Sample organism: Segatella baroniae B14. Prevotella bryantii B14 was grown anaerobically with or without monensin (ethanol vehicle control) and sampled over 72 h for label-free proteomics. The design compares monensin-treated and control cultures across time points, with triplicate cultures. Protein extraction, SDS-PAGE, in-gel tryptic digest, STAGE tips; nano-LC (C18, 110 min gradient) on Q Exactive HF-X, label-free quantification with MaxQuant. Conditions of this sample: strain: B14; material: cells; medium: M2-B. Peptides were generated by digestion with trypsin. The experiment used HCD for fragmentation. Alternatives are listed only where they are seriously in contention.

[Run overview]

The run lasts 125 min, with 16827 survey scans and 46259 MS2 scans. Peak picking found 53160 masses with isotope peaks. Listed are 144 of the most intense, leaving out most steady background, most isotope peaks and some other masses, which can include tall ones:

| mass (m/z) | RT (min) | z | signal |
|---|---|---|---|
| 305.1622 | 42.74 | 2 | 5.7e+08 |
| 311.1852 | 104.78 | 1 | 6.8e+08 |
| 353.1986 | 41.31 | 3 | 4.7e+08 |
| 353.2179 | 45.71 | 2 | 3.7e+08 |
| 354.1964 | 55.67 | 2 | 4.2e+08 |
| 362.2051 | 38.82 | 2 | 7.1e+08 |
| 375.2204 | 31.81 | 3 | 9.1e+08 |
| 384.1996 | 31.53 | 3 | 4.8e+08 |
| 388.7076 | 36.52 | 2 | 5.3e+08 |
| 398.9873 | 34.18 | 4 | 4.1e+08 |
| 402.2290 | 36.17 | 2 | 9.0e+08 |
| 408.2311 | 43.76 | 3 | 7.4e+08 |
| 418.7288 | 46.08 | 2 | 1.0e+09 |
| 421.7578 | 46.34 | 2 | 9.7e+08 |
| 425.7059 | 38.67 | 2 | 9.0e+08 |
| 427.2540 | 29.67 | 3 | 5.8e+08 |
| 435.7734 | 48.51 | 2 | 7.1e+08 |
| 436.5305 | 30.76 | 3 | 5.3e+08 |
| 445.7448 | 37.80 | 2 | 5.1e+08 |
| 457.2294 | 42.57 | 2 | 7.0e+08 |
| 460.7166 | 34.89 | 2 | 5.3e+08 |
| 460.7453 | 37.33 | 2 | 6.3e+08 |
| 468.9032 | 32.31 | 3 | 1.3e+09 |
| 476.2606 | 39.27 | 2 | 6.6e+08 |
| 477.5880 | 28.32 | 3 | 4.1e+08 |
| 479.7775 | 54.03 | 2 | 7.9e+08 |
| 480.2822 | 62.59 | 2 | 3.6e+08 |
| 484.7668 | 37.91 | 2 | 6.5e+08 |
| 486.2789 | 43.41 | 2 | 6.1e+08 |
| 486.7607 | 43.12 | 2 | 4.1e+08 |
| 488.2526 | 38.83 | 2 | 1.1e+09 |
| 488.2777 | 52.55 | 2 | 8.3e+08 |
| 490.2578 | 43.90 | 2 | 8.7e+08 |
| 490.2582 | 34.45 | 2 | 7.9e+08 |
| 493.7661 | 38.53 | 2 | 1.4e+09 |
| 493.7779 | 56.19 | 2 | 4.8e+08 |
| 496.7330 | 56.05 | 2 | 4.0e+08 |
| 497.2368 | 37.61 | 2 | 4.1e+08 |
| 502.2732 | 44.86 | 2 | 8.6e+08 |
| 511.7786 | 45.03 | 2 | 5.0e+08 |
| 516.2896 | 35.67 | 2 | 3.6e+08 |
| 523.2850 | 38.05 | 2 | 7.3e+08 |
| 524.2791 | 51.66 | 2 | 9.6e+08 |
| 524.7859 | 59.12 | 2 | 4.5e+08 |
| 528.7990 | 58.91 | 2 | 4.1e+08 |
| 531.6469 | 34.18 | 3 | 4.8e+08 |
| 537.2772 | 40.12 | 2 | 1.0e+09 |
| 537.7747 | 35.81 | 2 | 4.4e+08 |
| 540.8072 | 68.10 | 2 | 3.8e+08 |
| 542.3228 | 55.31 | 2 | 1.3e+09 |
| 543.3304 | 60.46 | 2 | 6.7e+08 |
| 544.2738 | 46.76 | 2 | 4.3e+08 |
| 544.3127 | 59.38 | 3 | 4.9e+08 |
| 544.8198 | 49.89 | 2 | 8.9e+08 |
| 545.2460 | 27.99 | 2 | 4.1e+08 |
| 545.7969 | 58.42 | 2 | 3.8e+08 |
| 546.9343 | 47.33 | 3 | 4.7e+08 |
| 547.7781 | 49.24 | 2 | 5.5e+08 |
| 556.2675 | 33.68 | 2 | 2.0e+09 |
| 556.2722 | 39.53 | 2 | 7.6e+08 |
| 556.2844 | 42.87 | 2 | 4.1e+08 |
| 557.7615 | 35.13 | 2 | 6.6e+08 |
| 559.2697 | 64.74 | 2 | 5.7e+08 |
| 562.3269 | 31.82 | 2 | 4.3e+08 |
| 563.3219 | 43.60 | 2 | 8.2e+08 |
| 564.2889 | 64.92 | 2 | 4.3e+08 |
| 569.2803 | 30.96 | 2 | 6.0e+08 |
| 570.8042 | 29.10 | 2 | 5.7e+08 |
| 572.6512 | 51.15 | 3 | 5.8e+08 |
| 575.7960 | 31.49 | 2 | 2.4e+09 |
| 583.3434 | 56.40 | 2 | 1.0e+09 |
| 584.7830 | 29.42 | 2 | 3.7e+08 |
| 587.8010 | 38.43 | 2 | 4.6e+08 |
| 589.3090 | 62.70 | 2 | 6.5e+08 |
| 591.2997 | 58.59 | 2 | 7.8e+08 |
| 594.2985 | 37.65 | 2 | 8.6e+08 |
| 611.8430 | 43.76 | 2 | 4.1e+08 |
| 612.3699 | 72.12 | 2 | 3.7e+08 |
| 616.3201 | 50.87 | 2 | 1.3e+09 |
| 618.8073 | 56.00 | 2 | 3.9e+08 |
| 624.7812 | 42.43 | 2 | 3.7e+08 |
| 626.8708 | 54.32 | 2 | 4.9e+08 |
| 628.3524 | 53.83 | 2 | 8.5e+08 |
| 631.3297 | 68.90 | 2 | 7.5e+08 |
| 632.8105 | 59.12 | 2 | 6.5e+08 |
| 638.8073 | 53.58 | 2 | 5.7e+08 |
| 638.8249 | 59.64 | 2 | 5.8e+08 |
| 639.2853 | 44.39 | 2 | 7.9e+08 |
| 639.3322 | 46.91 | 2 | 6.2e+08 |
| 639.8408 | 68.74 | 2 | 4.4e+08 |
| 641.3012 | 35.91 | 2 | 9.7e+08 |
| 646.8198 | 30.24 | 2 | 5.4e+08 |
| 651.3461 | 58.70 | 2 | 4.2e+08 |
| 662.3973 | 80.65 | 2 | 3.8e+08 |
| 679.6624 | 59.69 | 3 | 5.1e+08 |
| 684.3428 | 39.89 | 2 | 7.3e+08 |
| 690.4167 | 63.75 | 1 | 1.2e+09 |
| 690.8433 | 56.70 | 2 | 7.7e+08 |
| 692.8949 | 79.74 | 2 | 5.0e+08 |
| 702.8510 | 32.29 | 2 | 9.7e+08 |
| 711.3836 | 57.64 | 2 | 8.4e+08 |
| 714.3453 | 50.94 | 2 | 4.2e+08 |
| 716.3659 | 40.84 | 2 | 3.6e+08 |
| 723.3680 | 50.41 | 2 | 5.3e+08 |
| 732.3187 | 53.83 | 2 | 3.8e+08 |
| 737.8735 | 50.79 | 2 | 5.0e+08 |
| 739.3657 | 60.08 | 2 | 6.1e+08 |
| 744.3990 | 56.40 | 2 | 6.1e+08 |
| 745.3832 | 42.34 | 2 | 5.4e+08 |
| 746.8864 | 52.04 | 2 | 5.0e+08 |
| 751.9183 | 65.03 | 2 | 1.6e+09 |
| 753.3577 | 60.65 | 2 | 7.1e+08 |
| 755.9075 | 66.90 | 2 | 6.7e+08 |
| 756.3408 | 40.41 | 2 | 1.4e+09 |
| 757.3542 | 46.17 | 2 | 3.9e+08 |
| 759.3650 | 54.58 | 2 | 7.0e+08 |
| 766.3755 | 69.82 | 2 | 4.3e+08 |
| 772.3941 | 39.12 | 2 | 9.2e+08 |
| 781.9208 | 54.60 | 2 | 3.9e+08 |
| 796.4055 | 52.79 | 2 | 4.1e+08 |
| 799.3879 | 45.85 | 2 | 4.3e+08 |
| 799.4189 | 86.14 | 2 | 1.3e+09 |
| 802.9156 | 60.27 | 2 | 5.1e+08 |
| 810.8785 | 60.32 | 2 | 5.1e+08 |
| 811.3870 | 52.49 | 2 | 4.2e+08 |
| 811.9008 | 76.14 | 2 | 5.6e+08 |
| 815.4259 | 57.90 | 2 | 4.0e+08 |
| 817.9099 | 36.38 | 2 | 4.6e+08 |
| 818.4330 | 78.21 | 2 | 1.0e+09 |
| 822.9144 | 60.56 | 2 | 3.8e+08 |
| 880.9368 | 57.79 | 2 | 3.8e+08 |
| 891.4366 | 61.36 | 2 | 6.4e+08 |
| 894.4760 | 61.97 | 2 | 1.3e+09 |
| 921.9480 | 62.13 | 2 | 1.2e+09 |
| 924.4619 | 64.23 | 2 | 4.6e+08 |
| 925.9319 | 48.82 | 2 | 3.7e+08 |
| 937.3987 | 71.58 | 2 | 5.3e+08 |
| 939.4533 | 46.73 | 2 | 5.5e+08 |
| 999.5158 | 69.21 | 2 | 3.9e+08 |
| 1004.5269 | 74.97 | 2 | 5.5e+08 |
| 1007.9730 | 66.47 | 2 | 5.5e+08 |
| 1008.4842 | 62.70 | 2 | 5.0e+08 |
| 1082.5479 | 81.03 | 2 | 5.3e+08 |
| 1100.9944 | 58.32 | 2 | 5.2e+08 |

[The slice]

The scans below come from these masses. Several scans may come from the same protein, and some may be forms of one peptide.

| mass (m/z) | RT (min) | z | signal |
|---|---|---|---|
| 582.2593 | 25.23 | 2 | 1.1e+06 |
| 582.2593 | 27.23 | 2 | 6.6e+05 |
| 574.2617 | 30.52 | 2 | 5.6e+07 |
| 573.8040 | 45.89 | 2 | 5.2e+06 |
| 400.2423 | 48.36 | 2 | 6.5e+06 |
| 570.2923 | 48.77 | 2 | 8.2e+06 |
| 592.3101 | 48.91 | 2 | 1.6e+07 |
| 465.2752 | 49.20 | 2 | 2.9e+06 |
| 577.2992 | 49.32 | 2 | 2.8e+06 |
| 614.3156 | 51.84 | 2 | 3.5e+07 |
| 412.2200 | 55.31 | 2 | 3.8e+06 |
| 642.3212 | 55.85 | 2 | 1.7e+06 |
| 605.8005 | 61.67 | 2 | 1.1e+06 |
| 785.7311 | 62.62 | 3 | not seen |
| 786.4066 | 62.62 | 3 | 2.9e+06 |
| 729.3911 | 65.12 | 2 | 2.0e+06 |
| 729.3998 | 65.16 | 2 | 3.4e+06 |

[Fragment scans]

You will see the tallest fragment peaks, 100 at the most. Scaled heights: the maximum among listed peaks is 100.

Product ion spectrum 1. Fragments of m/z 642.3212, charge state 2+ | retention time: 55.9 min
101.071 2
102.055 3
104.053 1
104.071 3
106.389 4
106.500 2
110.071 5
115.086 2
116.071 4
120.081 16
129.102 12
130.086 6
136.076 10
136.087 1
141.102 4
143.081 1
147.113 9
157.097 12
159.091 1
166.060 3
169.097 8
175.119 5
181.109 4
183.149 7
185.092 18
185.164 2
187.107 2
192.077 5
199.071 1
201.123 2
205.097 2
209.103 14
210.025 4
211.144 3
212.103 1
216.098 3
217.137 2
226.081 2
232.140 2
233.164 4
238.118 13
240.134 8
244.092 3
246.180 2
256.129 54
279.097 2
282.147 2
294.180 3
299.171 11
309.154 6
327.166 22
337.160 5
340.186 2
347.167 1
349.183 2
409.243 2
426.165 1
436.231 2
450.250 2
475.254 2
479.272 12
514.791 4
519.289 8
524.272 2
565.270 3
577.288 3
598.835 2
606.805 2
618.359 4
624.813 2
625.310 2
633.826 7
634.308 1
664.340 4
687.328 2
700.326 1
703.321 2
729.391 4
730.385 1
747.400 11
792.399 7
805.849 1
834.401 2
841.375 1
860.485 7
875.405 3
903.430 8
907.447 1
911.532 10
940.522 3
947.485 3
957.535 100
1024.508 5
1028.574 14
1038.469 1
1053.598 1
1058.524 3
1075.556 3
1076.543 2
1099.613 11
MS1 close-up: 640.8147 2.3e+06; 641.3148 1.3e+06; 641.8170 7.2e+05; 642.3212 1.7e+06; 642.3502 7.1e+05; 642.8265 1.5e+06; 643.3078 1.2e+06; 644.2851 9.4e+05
Ranking:
1. AHQLFYDYVK (secure, 99%)
From: mannan endo-1,4-beta-mannosidase (PBR_0351, D8DY02, Segatella baroniae)
Fragment matches:
Q immonium	101.07
H immonium	110.07
F immonium	120.08
y1-H2O	129.10
y1-NH3	130.09
Y immonium	136.08
y1	147.11
a2	181.11
b2	209.10
y2	246.18
b3	337.16
y3	409.24
b4	450.25
y4	524.27
y9^2+	606.81
y5	687.33
y6	834.40
b7	875.41
y7	947.49
b8	1038.47
y8-NH3	1058.52
y8	1075.56

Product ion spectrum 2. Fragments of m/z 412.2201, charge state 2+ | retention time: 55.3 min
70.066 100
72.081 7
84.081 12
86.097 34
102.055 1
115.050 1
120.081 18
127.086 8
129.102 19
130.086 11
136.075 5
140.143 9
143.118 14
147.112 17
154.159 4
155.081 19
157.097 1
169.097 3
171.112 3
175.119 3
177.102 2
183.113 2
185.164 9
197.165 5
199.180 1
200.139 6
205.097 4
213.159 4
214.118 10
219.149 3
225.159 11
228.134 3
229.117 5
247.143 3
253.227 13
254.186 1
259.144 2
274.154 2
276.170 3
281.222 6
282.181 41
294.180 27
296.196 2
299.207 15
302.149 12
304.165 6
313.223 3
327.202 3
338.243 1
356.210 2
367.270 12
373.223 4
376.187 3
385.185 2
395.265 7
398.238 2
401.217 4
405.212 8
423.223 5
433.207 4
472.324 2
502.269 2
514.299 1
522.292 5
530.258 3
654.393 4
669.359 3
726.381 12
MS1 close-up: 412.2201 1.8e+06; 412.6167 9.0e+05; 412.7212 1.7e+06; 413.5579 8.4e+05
Ranking:
1. PGFVEFK (secure, 99%)
From: Uncharacterized protein (PBR_2493, D8DZD3, Segatella baroniae)
Fragment matches:
P immonium	70.07
V immonium	72.08
K-NH3 immonium	84.08
E immonium	102.06
F immonium	120.08
a2	127.09
y1-H2O	129.10
y1-NH3	130.09
y1	147.11
b2	155.08
int(GF-CO)	177.10
int(GF)	205.10
int(FV-CO)	219.15
int(VE)	229.12
int(FV)	247.14
a3	274.15
y2-H2O	276.17
y2	294.18
b3	302.15
int(GFV)	304.17
a4	373.22
int(FVE)	376.19
b4	401.22
y3-H2O	405.21
y3	423.22
int(GFVE)	433.21
a5	502.27
y4	522.29
b5	530.26
y5	669.36
y6	726.38

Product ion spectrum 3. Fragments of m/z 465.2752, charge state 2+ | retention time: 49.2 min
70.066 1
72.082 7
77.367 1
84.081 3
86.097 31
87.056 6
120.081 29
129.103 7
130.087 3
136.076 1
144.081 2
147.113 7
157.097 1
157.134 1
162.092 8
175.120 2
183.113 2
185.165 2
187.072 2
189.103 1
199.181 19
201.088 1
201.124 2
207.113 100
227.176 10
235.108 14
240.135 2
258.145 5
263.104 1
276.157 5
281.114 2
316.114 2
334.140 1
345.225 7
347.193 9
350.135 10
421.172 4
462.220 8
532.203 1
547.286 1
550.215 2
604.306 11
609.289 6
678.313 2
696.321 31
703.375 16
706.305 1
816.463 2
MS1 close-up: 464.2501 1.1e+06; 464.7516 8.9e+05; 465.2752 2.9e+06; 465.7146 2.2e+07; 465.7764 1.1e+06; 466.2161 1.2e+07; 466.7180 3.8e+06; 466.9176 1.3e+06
Ranking:
1. ILVGSDGLR (secure, 99%)
From: mannan endo-1,4-beta-mannosidase (PBR_0351, D8DY02, Segatella baroniae)
Fragment matches:
V immonium	72.08
L/I immonium	86.10
y1	175.12
a2	199.18
b2	227.18
y3	345.23
y5	547.29
y6	604.31
y7	703.38
y8	816.46
Probably mixed in: SFSFDAEK/2 at m/z 465.71, with y1 147.11, b2 235.11, y2 276.16, y3 347.19, y4 462.22, y5 609.29, y6 696.32

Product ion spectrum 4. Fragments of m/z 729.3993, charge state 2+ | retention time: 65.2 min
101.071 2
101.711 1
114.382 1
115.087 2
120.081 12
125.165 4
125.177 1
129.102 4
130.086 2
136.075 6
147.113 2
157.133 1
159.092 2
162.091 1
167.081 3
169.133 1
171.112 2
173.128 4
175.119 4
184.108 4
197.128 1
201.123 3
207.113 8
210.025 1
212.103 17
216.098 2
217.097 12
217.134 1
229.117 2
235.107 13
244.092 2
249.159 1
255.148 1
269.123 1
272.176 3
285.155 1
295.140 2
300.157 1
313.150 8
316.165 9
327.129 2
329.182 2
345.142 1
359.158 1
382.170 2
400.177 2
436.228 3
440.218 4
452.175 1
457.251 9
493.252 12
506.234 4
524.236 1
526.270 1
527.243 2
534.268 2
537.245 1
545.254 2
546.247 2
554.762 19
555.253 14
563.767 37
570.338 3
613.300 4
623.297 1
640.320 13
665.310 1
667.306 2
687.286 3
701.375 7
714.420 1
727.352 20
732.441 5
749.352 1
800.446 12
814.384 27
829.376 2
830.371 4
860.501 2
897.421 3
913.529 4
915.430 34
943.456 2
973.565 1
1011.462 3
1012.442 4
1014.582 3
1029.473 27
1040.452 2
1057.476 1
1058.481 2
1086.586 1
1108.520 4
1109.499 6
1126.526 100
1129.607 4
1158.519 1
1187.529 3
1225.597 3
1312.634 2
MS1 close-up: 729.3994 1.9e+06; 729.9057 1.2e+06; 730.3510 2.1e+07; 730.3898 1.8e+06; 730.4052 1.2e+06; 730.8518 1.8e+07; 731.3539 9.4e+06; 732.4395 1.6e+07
Ranking:
1. SIQDTIVMIPNAR (probable, 90%)
From: Uncharacterized protein (PBR_2493, D8DZD3, Segatella baroniae)
Fragment matches:
Q immonium	101.07
a2	173.13
y1	175.12
b2	201.12
b3	329.18
y4	457.25
b5-H2O	527.24
b5	545.25
y5	570.34
y6	701.38
y7	800.45
y8	913.53
y9	1014.58
y10	1129.61
Probably mixed in: FSVPNTSSFGGGFR/2 at m/z 730.35, with b2 235.11, y4 436.23, y5 493.25, y6 640.32, y7 727.35, y8 814.38, y9 915.43, y10 1029.47, y11 1126.53, y12 1225.60, y13 1312.63

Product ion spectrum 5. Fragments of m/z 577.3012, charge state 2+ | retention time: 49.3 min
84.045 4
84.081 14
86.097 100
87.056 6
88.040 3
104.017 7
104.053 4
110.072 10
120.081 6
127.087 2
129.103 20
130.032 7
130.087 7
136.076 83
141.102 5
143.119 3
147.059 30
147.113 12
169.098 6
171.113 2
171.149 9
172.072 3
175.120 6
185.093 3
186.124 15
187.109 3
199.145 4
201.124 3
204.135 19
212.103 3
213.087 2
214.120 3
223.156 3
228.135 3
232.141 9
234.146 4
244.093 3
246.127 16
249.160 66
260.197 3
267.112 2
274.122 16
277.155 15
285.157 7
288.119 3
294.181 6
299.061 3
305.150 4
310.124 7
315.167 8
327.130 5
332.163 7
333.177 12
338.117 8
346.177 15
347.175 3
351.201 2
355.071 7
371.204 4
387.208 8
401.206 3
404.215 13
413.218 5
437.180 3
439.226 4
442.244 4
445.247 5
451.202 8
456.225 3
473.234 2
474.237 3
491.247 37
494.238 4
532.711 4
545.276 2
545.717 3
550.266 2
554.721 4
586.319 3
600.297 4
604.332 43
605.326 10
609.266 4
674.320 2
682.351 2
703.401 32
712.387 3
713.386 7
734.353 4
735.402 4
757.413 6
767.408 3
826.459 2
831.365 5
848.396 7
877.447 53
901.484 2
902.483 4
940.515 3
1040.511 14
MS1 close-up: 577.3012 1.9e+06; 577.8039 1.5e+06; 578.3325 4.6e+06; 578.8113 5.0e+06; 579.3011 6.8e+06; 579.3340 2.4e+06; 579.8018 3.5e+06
Ranking:
1. IYC(pam)VISAEGK (probable, 90%)
From: Uncharacterized protein (PBR_2493, D8DZD3, Segatella baroniae)
Fragment matches:
E-H2O immonium	84.05
K-NH3 immonium	84.08
L/I immonium	86.10
y1-H2O	129.10
y1-NH3	130.09
Y immonium	136.08
y1	147.11
y2-H2O	186.12
y2-NH3	187.11
int(IS)	201.12
y2	204.14
y5^2+	246.13
a2	249.16
int(C(pam)V)	274.12
b2	277.16
int(SAE)	288.12
int(YC(pam)-CO)	310.12
y3-H2O	315.17
y3	333.18
int(YC(pam))	338.12
int(C(pam)VI)	387.21
int(ISAE)	401.21
y4	404.22
y8^2+	439.23
b3	451.20
y5-H2O	473.23
int(C(pam)VIS)	474.24
y5	491.25
b4	550.27
y6-H2O	586.32
y6	604.33
y7	703.40
y8	877.45
y9	1040.51

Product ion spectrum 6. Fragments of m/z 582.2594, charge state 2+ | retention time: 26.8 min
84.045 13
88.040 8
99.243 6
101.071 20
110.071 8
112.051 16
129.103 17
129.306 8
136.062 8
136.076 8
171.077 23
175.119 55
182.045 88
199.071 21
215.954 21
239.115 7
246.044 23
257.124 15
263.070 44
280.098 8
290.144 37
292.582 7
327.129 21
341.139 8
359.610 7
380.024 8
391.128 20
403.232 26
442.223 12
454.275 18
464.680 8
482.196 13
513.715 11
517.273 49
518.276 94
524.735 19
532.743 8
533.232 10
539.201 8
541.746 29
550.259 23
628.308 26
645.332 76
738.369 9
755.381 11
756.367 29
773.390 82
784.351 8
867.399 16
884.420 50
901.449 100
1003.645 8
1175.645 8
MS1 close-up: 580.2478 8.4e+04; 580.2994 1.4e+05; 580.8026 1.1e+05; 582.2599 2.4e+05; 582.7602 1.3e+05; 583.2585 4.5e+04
Ranking:
1. DM(ox)QQQNLDR (secure, 99%)
From: Uncharacterized protein (PBR_2493, D8DZD3, Segatella baroniae)
Fragment matches:
Q-NH3 immonium	84.05
a1	88.04
Q immonium	101.07
y1	175.12
b2-CH4SO	199.07
int(QQ)	257.12
b2	263.07
y2	290.14
b3-CH4SO	327.13
b3	391.13
y3	403.23
y7-H2O^2+	442.22
y4	517.27
p-CH4SO^2+	550.26
y5-NH3	628.31
y5	645.33
y6-H2O	755.38
y6-NH3	756.37
y6	773.39
y7-NH3	884.42
y7	901.45

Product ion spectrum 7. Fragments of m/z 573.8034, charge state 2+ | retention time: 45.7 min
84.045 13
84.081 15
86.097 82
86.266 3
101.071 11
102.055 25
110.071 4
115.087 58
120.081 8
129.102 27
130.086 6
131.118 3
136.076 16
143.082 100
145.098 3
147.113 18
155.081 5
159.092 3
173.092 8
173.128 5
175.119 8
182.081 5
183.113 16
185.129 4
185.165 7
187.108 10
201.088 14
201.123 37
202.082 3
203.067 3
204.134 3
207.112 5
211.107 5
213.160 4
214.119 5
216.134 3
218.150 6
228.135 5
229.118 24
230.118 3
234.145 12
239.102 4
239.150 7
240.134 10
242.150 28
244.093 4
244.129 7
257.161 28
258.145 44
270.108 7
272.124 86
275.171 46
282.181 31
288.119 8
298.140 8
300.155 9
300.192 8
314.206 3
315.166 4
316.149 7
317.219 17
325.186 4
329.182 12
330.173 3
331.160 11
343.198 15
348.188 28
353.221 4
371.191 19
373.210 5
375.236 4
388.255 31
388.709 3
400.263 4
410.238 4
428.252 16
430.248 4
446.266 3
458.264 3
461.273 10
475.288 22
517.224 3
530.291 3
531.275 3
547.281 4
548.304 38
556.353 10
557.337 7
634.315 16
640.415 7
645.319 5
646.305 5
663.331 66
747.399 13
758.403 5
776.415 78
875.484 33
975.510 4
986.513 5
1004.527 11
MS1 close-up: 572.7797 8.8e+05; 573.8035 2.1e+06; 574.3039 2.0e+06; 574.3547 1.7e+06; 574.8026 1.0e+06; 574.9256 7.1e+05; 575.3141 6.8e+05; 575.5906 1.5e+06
Ranking:
1. AAEVIDSLNSK (secure, 99%)
From: Uncharacterized protein (PBR_2493, D8DZD3, Segatella baroniae)
Fragment matches:
E-H2O immonium	84.05
K-NH3 immonium	84.08
L/I immonium	86.10
E immonium	102.06
a2	115.09
y1-H2O	129.10
y1-NH3	130.09
b2	143.08
y1	147.11
int(SL-CO)	173.13
int(SL-H2O)	183.11
int(VI-CO)	185.17
int(AE)	201.09
int(SL)	201.12
int(NS)	202.08
int(DS)	203.07
int(EV-H2O)	211.11
int(VI)	213.16
y2-H2O	216.13
int(LN)	228.14
int(EV)	229.12
y2	234.15
a3	244.13
b3	272.12
int(IDS-H2O)	298.14
int(AEV)	300.16
int(SLN)	315.17
int(IDS)	316.15
y3-H2O	330.17
y3-NH3	331.16
a4	343.20
y3	348.19
b4	371.19
y7^2+	388.71
y4	461.27
y5-H2O	530.29
y5-NH3	531.28
y5	548.30
y6-H2O	645.32
y6-NH3	646.31
y6	663.33
y7-H2O	758.40
y7	776.42
y8	875.48
y9-H2O	986.51
y9	1004.53
Probably mixed in: ATDIISGDTVR/2 at m/z 574.30, with b2 173.09, y1 175.12, b3 288.12, y3 375.24, y5 547.28, y6 634.32, y7 747.40, y9 975.51

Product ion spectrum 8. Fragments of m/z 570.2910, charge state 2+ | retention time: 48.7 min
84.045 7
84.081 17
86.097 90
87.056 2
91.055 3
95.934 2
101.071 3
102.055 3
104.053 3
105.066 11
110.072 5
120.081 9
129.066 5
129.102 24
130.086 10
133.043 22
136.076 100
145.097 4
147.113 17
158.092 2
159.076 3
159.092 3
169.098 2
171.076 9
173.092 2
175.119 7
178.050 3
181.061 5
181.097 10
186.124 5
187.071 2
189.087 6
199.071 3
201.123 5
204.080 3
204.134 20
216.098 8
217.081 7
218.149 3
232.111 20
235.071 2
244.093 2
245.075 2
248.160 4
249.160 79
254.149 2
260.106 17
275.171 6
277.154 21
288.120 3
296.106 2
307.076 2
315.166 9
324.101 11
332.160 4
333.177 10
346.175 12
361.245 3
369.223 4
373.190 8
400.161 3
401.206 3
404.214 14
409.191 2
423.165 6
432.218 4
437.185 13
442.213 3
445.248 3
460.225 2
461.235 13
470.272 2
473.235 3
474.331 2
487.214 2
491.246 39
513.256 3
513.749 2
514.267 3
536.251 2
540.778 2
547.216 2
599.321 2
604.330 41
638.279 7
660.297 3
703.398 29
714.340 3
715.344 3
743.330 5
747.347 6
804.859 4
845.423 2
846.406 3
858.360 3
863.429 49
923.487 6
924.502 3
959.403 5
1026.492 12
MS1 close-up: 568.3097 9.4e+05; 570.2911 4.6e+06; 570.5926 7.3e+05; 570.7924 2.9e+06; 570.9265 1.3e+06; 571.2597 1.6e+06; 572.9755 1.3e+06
Against scan 5, this peptide measures about 14.02 Da lighter. The peaks in common include that scan's b2, y1, y2, y3, y4, y5, y6 and y7. Shifted by that mass, divided by the ion's charge: that scan's b3 to 437.19, b4 to 536.25, y8 to 863.43, y8^2+ to 432.22, y9 to 1026.49.
Ranking:
1. IYC(cam)VISAEGK (secure, 99%)
From: Uncharacterized protein (PBR_2493, D8DZD3, Segatella baroniae)
Fragment matches:
E-H2O immonium	84.05
K-NH3 immonium	84.08
L/I immonium	86.10
E immonium	102.06
y1-H2O	129.10
y1-NH3	130.09
C(cam) immonium	133.04
Y immonium	136.08
y1	147.11
int(SA)	159.08
y2-H2O	186.12
int(EG)	187.07
int(IS)	201.12
y2	204.13
int(C(cam)V-CO)	232.11
a2	249.16
int(C(cam)V)	260.11
b2	277.15
int(SAE)	288.12
int(YC(cam)-CO)	296.11
y3-H2O	315.17
int(YC(cam))	324.10
y3	333.18
int(C(cam)VI)	373.19
int(ISAE)	401.21
y4	404.21
a3	409.19
y8^2+	432.22
b3	437.19
int(C(cam)VIS)	460.23
y5-H2O	473.24
y5	491.25
y9^2+	513.75
b4	536.25
y6	604.33
y7	703.40
y8-H2O	845.42
y8-NH3	846.41
y8	863.43
y9	1026.49

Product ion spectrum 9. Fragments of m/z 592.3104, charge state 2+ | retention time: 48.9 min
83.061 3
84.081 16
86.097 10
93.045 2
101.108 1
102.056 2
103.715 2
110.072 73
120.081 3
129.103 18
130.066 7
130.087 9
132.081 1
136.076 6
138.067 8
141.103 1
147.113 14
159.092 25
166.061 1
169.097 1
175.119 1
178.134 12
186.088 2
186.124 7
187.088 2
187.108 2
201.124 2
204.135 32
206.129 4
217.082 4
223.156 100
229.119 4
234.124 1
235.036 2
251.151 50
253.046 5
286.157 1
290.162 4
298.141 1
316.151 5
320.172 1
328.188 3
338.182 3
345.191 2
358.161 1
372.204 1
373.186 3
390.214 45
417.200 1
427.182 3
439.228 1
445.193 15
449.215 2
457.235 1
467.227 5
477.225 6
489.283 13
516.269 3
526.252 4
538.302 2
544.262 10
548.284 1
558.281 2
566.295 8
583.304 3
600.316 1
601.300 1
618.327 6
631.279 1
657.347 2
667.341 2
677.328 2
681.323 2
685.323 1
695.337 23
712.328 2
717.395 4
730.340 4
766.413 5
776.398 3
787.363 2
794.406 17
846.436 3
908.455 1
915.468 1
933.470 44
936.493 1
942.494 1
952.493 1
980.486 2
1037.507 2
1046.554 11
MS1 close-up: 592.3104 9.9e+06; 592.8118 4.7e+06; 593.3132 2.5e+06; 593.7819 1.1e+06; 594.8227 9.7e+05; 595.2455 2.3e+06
Ranking:
1. HISEVEVWGK (secure, 99%)
From: Uncharacterized protein (PBR_2493, D8DZD3, Segatella baroniae)
Fragment matches:
K-NH3 immonium	84.08
L/I immonium	86.10
K immonium	101.11
E immonium	102.06
H immonium	110.07
y1-H2O	129.10
y1-NH3	130.09
y1	147.11
W immonium	159.09
y2-H2O	186.12
y2-NH3	187.11
int(IS)	201.12
y2	204.14
int(SE)	217.08
a2	223.16
int(EV)	229.12
b2	251.15
int(VW)	286.16
int(SEV-H2O)	298.14
int(SEV)	316.15
b3-H2O	320.17
int(VEV)	328.19
b3	338.18
int(EVE)	358.16
y3-H2O	372.20
y3-NH3	373.19
y3	390.21
a4	439.23
int(SEVE)	445.19
b4-H2O	449.22
b4	467.23
y4	489.28
a5	538.30
b5-H2O	548.28
b5	566.30
p-H2O^2+	583.30
y5-H2O	600.32
y5-NH3	601.30
y5	618.33
a6	667.34
b6-H2O	677.33
b6	695.34
y6	717.40
a7	766.41
b7-H2O	776.40
b7	794.41
y7	846.44
y8	933.47
a8	952.49
b8	980.49
b9	1037.51
y9	1046.55

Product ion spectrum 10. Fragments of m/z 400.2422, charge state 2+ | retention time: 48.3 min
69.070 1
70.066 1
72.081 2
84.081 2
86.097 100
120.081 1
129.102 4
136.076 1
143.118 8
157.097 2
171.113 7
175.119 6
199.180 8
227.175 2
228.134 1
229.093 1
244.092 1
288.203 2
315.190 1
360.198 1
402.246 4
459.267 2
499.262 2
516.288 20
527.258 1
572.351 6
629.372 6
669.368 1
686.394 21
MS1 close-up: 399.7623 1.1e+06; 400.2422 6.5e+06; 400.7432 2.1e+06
Ranking:
1. LGINNLR (secure, 99%)
From: mannan endo-1,4-beta-mannosidase (PBR_0351, D8DY02, Segatella baroniae)
Fragment matches:
L/I immonium	86.10
a2	143.12
b2	171.11
y1	175.12
int(IN)	228.13
int(NN)	229.09
y2	288.20
y5^2+	315.19
y3	402.25
y4-NH3	499.26
y4	516.29
y5	629.37
y6-NH3	669.37
y6	686.39

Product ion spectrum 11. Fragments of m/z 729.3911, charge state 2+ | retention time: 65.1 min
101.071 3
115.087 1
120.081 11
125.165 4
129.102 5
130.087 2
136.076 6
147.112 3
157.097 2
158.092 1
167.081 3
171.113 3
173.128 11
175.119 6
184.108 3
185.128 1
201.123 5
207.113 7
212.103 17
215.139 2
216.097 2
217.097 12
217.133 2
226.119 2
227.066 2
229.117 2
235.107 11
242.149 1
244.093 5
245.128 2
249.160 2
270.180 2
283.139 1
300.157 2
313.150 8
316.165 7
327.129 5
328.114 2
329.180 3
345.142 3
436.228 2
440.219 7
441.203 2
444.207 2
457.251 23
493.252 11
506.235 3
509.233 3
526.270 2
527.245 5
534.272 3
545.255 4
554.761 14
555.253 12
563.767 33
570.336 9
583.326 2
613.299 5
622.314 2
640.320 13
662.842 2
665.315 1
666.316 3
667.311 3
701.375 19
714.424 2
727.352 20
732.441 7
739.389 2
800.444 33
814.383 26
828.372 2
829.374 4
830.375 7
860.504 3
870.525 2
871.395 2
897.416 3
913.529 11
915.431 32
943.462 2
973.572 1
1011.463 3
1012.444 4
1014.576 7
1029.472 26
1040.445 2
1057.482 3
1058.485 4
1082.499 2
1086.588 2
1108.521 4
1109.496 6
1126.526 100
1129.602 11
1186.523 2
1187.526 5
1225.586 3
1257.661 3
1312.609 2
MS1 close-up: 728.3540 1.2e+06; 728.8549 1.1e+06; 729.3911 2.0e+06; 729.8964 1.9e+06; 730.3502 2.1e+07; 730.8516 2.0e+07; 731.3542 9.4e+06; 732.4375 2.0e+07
The same precursor as scan 4 and at about the same time. The peaks in common include scan 4's y1, y4, y5, y6, y7, y8, y9 and y10.
Ranking:
1. SIQDTIVMIPNAR (secure, 99%)
From: Uncharacterized protein (PBR_2493, D8DZD3, Segatella baroniae)
Fragment matches:
Q immonium	101.07
y1-NH3	158.09
a2	173.13
y1	175.12
b2	201.12
int(PNA)	283.14
int(QDT-H2O)	327.13
b3	329.18
int(QDT)	345.14
b4	444.21
y4	457.25
b5-H2O	527.25
b5	545.26
y5	570.34
y6	701.38
y7	800.44
y8	913.53
y9	1014.58
y10	1129.60
y11	1257.66
Probably mixed in: FSVPNTSSFGGGFR/2 at m/z 730.35, with b2 235.11, y4 436.23, y5 493.25, y6 640.32, y7 727.35, y8 814.38, y9 915.43, y10 1029.47, y11 1126.53

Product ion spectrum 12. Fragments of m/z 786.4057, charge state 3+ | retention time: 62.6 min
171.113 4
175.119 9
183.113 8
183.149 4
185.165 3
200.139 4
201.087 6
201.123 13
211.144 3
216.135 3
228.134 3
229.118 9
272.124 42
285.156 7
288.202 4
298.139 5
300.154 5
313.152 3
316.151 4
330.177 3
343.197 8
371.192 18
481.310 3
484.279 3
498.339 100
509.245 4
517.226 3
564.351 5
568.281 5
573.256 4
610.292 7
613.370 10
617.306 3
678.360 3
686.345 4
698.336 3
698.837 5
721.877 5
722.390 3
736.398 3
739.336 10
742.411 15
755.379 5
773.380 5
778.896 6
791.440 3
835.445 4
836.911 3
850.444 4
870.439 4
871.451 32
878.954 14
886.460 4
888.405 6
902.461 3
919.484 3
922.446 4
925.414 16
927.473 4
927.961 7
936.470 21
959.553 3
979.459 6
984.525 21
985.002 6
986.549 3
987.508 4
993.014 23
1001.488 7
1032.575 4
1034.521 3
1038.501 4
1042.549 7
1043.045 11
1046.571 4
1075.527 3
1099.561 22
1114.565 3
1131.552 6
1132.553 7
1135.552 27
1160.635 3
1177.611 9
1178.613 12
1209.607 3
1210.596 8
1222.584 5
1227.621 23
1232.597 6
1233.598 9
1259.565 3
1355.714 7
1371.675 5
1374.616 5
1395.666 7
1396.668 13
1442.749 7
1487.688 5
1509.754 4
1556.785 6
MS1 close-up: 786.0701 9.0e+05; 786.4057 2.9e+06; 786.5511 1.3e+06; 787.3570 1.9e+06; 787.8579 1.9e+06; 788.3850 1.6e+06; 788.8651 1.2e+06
Ranking:
1. AAEVIDSLNSKQDIEEDPIIR at M+2 (secure, 99%)
From: Uncharacterized protein (PBR_2493, D8DZD3, Segatella baroniae)
Fragment matches:
y1	175.12
int(SL-H2O)	183.11
int(PI-CO)	183.15
int(LN-CO)	200.14
int(AE)	201.09
int(SL)	201.12
int(PI)	211.14
int(SK)	216.14
int(LN)	228.13
int(EV)	229.12
b3	272.12
y2	288.20
int(IDS-H2O)	298.14
int(AEV)	300.15
int(IDS)	316.15
int(NSK)	330.18
a4	343.20
b4	371.19
y4-NH3	481.31
b5	484.28
y4	498.34
y5	613.37
y11^2+	678.36
y12^2+	721.88
y6	742.41
y13^2+	778.90
y14^2+	835.45
y15-NH3^2+	870.44
y7	871.45
y15^2+	878.95
y16-H2O^2+	927.47
y16-NH3^2+	927.96
y16^2+	936.47
y8	984.53
y17^2+	993.01
y18^2+	1042.55
y18^2+ M+1	1043.05
y9	1099.56
y10-H2O	1209.61
y10-NH3	1210.60
y10	1227.62
y11	1355.71
b13	1371.68
y12	1442.75
y13	1556.79

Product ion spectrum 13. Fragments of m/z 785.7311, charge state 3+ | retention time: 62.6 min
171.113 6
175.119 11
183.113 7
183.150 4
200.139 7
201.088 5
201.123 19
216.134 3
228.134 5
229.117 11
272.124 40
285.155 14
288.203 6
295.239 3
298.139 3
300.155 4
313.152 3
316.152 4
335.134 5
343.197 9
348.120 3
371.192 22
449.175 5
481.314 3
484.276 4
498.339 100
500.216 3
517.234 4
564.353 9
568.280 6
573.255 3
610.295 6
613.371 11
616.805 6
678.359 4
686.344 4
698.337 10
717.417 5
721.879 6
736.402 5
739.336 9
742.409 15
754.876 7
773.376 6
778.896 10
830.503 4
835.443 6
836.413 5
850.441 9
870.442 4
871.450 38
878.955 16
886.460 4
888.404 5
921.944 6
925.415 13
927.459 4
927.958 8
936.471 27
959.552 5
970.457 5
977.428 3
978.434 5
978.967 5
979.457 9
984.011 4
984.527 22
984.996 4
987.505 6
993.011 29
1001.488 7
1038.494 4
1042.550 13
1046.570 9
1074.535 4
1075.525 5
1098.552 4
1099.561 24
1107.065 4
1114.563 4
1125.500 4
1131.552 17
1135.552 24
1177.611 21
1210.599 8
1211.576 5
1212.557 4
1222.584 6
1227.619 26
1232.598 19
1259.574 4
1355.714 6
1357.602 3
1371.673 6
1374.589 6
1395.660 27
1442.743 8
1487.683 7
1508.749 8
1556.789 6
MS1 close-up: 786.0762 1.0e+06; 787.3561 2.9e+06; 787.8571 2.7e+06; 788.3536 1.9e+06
Compared with scan 7, this peptide measures about 1208.58 Da heavier. Shared peaks include that scan's b3 and b4. Shifted by that mass, divided by the ion's charge: that scan's y1 to 1355.71 (y11 here), y2 to 1442.74 (y12 here), y3 to 1556.79 (y13 here), y7^2+ to 993.01 (y17^2+ here).
Ranking:
1. AAEVIDSLNSKQDIEEDPIIR (probable, 90%)
From: Uncharacterized protein (PBR_2493, D8DZD3, Segatella baroniae)
Fragment matches:
y1	175.12
int(SL-H2O)	183.11
int(LN-CO)	200.14
int(AE)	201.09
int(SL)	201.12
int(SK)	216.13
int(LN)	228.13
int(EV)	229.12
b3	272.12
y2	288.20
int(IDS-H2O)	298.14
int(AEV)	300.16
int(IDS)	316.15
a4	343.20
b4	371.19
y4-NH3	481.31
b5	484.28
y4	498.34
y5	613.37
y11^2+	678.36
y12^2+	721.88
y6	742.41
y13^2+	778.90
y14^2+	835.44
y15-NH3^2+	870.44
y7	871.45
y15^2+	878.96
y16-H2O^2+	927.46
y16-NH3^2+	927.96
y16^2+	936.47
y17-H2O^2+	984.01
y8	984.53
y17^2+	993.01
y18^2+	1042.55
y19-NH3^2+	1098.55
y9	1099.56
y19^2+	1107.07
y10-NH3	1210.60
y10	1227.62
y11	1355.71
b13	1371.67
y12	1442.74
y13	1556.79

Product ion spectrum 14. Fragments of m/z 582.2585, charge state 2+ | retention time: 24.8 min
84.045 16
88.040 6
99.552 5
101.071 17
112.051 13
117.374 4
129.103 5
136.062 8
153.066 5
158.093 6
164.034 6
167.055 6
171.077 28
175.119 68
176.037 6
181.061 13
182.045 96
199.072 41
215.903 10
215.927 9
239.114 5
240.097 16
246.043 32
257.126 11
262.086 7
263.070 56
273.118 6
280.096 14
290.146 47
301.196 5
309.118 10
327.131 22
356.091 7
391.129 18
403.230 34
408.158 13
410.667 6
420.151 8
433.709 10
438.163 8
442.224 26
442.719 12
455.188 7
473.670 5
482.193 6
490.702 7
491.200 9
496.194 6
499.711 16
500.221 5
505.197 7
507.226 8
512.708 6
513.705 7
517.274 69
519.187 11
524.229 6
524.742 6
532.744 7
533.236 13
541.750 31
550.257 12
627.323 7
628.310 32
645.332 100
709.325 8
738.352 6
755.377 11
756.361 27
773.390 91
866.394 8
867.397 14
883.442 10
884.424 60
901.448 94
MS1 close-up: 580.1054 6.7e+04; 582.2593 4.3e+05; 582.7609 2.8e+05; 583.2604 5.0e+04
The same precursor as scan 6, but 2 min earlier. Shared peaks include scan 6's b3, y1, y2, y3, y4, y5, y6 and y7.
Ranking:
1. DM(ox)QQQNLDR (secure, 99%)
From: Uncharacterized protein (PBR_2493, D8DZD3, Segatella baroniae)
Fragment matches:
Q-NH3 immonium	84.05
a1	88.04
Q immonium	101.07
y1-NH3	158.09
y1	175.12
b2-CH4SO	199.07
int(QQ)	257.13
b2	263.07
y2-NH3	273.12
y2	290.15
b3-CH4SO	327.13
b3	391.13
y3	403.23
y7-H2O^2+	442.22
y7-NH3^2+	442.72
b4-CH4SO	455.19
y4	517.27
b4	519.19
y8^2+	524.74
p-CH4SO^2+	550.26
y5-H2O	627.32
y5-NH3	628.31
y5	645.33
y6-H2O	755.38
y6-NH3	756.36
y6	773.39
y7-H2O	883.44
y7-NH3	884.42
y7	901.45

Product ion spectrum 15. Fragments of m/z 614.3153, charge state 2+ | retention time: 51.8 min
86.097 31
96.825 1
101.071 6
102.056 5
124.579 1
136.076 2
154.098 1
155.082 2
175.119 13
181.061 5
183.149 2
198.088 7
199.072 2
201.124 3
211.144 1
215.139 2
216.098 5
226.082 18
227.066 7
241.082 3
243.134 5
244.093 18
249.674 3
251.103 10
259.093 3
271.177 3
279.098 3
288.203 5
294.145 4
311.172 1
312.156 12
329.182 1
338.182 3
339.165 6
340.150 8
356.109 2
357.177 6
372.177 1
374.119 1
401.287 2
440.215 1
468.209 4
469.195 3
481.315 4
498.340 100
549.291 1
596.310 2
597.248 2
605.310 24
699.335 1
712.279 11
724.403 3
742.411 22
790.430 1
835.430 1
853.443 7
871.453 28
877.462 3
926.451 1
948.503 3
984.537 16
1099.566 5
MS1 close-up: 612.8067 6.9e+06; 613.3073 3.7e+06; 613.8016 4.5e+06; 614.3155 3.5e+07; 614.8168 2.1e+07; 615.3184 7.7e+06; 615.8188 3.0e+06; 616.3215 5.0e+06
Relative to scan 13, the neutral mass is about 1127.56 Da lighter. Recurring here: scan 13's y1, y2, y4, y6, y7, y8 and y9.
Ranking:
1. QDIEEDPIIR (secure, 99%)
From: Uncharacterized protein (PBR_2493, D8DZD3, Segatella baroniae)
Fragment matches:
L/I immonium	86.10
a1	101.07
E immonium	102.06
y1	175.12
int(PI-CO)	183.15
int(PI)	211.14
int(IE-CO)	215.14
a2	216.10
b2-H2O	226.08
b2-NH3	227.07
int(EE-H2O)	241.08
int(IE)	243.13
b2	244.09
int(EE)	259.09
y2-NH3	271.18
y2	288.20
a3	329.18
b3-H2O	339.17
b3-NH3	340.15
int(EED-H2O)	356.11
b3	357.18
int(IEE)	372.18
int(EED)	374.12
y3	401.29
b4-H2O	468.21
b4-NH3	469.20
y4-NH3	481.32
y4	498.34
b5-H2O	597.25
p-H2O^2+	605.31
b6-H2O	712.28
y6-H2O	724.40
y6	742.41
y7-H2O	853.44
y7	871.45
y8	984.54
y9	1099.57
Probably mixed in: DYASLQSSLDK/2 at m/z 613.80, with b2 279.10, y5 549.29, y7 790.43, y8 877.46, y9 948.50

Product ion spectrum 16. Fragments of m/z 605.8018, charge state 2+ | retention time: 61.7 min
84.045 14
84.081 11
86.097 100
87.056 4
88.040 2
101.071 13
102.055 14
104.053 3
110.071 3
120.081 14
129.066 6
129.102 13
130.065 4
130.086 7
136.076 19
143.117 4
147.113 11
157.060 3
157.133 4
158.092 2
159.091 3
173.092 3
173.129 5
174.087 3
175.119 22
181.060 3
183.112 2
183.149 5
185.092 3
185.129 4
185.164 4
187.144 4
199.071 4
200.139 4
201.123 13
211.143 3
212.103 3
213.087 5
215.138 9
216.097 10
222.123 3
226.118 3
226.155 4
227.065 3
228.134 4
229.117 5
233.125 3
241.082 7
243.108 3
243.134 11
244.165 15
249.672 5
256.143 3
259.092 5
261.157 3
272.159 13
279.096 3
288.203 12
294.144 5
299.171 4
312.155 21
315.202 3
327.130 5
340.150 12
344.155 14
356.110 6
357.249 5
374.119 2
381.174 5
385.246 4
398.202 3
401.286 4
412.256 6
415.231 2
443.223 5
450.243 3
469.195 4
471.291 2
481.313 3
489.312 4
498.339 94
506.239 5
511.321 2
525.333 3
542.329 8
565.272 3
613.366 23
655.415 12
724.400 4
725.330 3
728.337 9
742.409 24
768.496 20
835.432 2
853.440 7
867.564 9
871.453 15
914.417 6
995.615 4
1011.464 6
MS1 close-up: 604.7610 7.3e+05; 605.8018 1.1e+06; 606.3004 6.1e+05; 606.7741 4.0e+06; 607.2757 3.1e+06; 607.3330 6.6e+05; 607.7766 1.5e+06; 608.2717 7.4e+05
Compared with scan 15, this peptide measures about 17.03 Da lighter. Recurring here: scan 15's y1, y2, y3, y4, y6 and y7. Shifted by that mass: scan 15's b2 to 227.07, b3 to 340.15.
Ranking:
1. (pyro)-QDIEEDPIIR (secure, 99%)
From: Uncharacterized protein (PBR_2493, D8DZD3, Segatella baroniae)
Fragment matches:
a1	84.05
L/I immonium	86.10
D immonium	88.04
Q immonium	101.07
E immonium	102.06
y1-NH3	158.09
y1	175.12
int(PI-CO)	183.15
int(DP-CO)	185.09
a2	199.07
int(DI-CO)	201.12
int(PI)	211.14
int(DP)	213.09
int(IE-CO)	215.14
b2	227.07
int(DI)	229.12
int(EE-H2O)	241.08
int(IE)	243.13
int(EE)	259.09
y2	288.20
a3	312.16
b3	340.15
int(EED-H2O)	356.11
int(EED)	374.12
y3	401.29
b4	469.20
y4-NH3	481.31
y4	498.34
y5	613.37
y6-H2O	724.40
y6	742.41
y7-H2O	853.44
y7	871.45

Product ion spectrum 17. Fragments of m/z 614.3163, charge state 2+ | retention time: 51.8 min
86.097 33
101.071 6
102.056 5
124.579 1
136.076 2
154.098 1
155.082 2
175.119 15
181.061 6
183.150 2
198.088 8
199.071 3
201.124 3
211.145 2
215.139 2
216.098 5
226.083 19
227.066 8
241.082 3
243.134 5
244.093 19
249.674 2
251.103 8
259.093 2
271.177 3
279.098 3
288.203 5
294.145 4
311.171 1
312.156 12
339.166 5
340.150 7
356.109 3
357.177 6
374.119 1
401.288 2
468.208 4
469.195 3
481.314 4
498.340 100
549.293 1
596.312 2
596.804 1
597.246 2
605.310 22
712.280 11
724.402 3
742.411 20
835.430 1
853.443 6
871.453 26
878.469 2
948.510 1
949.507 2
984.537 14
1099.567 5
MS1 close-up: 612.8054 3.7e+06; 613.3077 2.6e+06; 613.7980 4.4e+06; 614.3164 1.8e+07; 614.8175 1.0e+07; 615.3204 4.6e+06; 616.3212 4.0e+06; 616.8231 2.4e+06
The same precursor as scan 15 and at about the same time. The peaks in common include scan 15's y1, y2, y3, y4, y6, y7, y8 and y9.
Ranking:
1. QDIEEDPIIR (secure, 99%)
From: Uncharacterized protein (PBR_2493, D8DZD3, Segatella baroniae)
Fragment matches:
L/I immonium	86.10
a1	101.07
E immonium	102.06
y1	175.12
int(PI-CO)	183.15
int(PI)	211.15
int(IE-CO)	215.14
a2	216.10
b2-H2O	226.08
b2-NH3	227.07
int(EE-H2O)	241.08
int(IE)	243.13
b2	244.09
int(EE)	259.09
y2-NH3	271.18
y2	288.20
b3-H2O	339.17
b3-NH3	340.15
int(EED-H2O)	356.11
b3	357.18
int(EED)	374.12
y3	401.29
b4-H2O	468.21
b4-NH3	469.20
y4-NH3	481.31
y4	498.34
b5-H2O	597.25
p-H2O^2+	605.31
b6-H2O	712.28
y6-H2O	724.40
y6	742.41
y7-H2O	853.44
y7	871.45
y8	984.54
y9	1099.57

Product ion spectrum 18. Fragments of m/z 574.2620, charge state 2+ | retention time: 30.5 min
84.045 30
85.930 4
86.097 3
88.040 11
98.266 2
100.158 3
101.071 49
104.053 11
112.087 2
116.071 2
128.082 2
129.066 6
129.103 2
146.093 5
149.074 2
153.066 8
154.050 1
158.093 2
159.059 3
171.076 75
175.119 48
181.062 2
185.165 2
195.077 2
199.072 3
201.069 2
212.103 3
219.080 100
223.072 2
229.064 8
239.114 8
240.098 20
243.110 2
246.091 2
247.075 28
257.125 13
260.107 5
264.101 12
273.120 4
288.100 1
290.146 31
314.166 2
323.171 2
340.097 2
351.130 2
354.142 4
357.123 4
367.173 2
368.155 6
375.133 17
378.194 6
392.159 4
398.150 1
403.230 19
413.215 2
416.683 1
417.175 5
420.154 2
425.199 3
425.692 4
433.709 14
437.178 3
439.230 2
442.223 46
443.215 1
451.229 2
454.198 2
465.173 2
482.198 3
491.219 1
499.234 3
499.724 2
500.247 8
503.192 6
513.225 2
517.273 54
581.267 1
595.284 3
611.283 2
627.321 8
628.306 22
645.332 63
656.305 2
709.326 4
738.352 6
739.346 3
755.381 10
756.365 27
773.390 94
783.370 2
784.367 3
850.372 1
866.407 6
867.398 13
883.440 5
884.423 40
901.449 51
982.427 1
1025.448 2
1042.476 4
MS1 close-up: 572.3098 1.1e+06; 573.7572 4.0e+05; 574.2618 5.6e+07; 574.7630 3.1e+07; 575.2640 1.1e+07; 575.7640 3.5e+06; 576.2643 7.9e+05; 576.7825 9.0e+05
Against scan 14, the neutral mass is about 15.99 Da lighter. Shared peaks include scan 14's y1, y2, y3, y4, y5, y6 and y7. Moved by the same mass: scan 14's b2 to 247.08, b3 to 375.13, b4 to 503.19.
Ranking:
1. DMQQQNLDR (secure, 99%)
From: Uncharacterized protein (PBR_2493, D8DZD3, Segatella baroniae)
Fragment matches:
Q-NH3 immonium	84.05
L/I immonium	86.10
a1	88.04
Q immonium	101.07
M immonium	104.05
R-NH3 immonium	112.09
y1-NH3	158.09
y1	175.12
a2	219.08
b2-H2O	229.06
int(QN)	243.11
b2	247.08
int(QQ)	257.13
int(MQ)	260.11
y2-NH3	273.12
y2	290.15
y5-H2O^2+	314.17
y5^2+	323.17
b3-H2O	357.12
b3	375.13
y6-H2O^2+	378.19
y3	403.23
y7-H2O^2+	442.22
y7^2+	451.23
y4-NH3	500.25
b4	503.19
y4	517.27
y5-H2O	627.32
y5-NH3	628.31
y5	645.33
y6-H2O	755.38
y6-NH3	756.37
y6	773.39
y7-H2O	883.44
y7-NH3	884.42
y7	901.45

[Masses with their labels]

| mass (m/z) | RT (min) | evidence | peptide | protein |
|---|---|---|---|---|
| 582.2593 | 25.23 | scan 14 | DM(ox)QQQNLDR | Uncharacterized protein (D8DZD3) |
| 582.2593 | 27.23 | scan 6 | DM(ox)QQQNLDR | Uncharacterized protein (D8DZD3) |
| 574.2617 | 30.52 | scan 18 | DMQQQNLDR | Uncharacterized protein (D8DZD3) |
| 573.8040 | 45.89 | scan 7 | AAEVIDSLNSK | Uncharacterized protein (D8DZD3) |
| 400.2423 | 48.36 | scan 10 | LGINNLR | mannan endo-1,4-beta-mannosidase (D8DY02) |
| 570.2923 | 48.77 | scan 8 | IYC(cam)VISAEGK | Uncharacterized protein (D8DZD3) |
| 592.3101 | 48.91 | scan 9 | HISEVEVWGK | Uncharacterized protein (D8DZD3) |
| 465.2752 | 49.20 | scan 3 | ILVGSDGLR | mannan endo-1,4-beta-mannosidase (D8DY02) |
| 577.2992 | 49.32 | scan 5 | IYC(pam)VISAEGK | Uncharacterized protein (D8DZD3) |
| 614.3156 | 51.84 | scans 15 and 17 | QDIEEDPIIR | Uncharacterized protein (D8DZD3) |
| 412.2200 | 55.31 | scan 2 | PGFVEFK | Uncharacterized protein (D8DZD3) |
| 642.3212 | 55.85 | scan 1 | AHQLFYDYVK | mannan endo-1,4-beta-mannosidase (D8DY02) |
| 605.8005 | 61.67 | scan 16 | (pyro)-QDIEEDPIIR | Uncharacterized protein (D8DZD3) |
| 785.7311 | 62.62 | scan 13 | AAEVIDSLNSKQDIEEDPIIR | Uncharacterized protein (D8DZD3) |
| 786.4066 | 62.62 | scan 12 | AAEVIDSLNSKQDIEEDPIIR at M+2 | Uncharacterized protein (D8DZD3) |
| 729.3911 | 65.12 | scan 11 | SIQDTIVMIPNAR | Uncharacterized protein (D8DZD3) |
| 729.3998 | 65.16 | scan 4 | SIQDTIVMIPNAR | Uncharacterized protein (D8DZD3) |

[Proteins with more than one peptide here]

- Scans 1, 3 and 10: 3 peptides of mannan endo-1,4-beta-mannosidase (PBR_0351, D8DY02, Segatella baroniae). These scans cover residues 75-90 and 179-188 of its 428 residues.
- Scans 2, 4, 5, 6, 7, 8, 9, 11, 12, 13, 14, 15, 16, 17 and 18: 8 peptides of Uncharacterized protein (PBR_2493, D8DZD3, Segatella baroniae). These scans cover residues 27-36, 74-80, 85-116 and 156-176 of its 197 residues.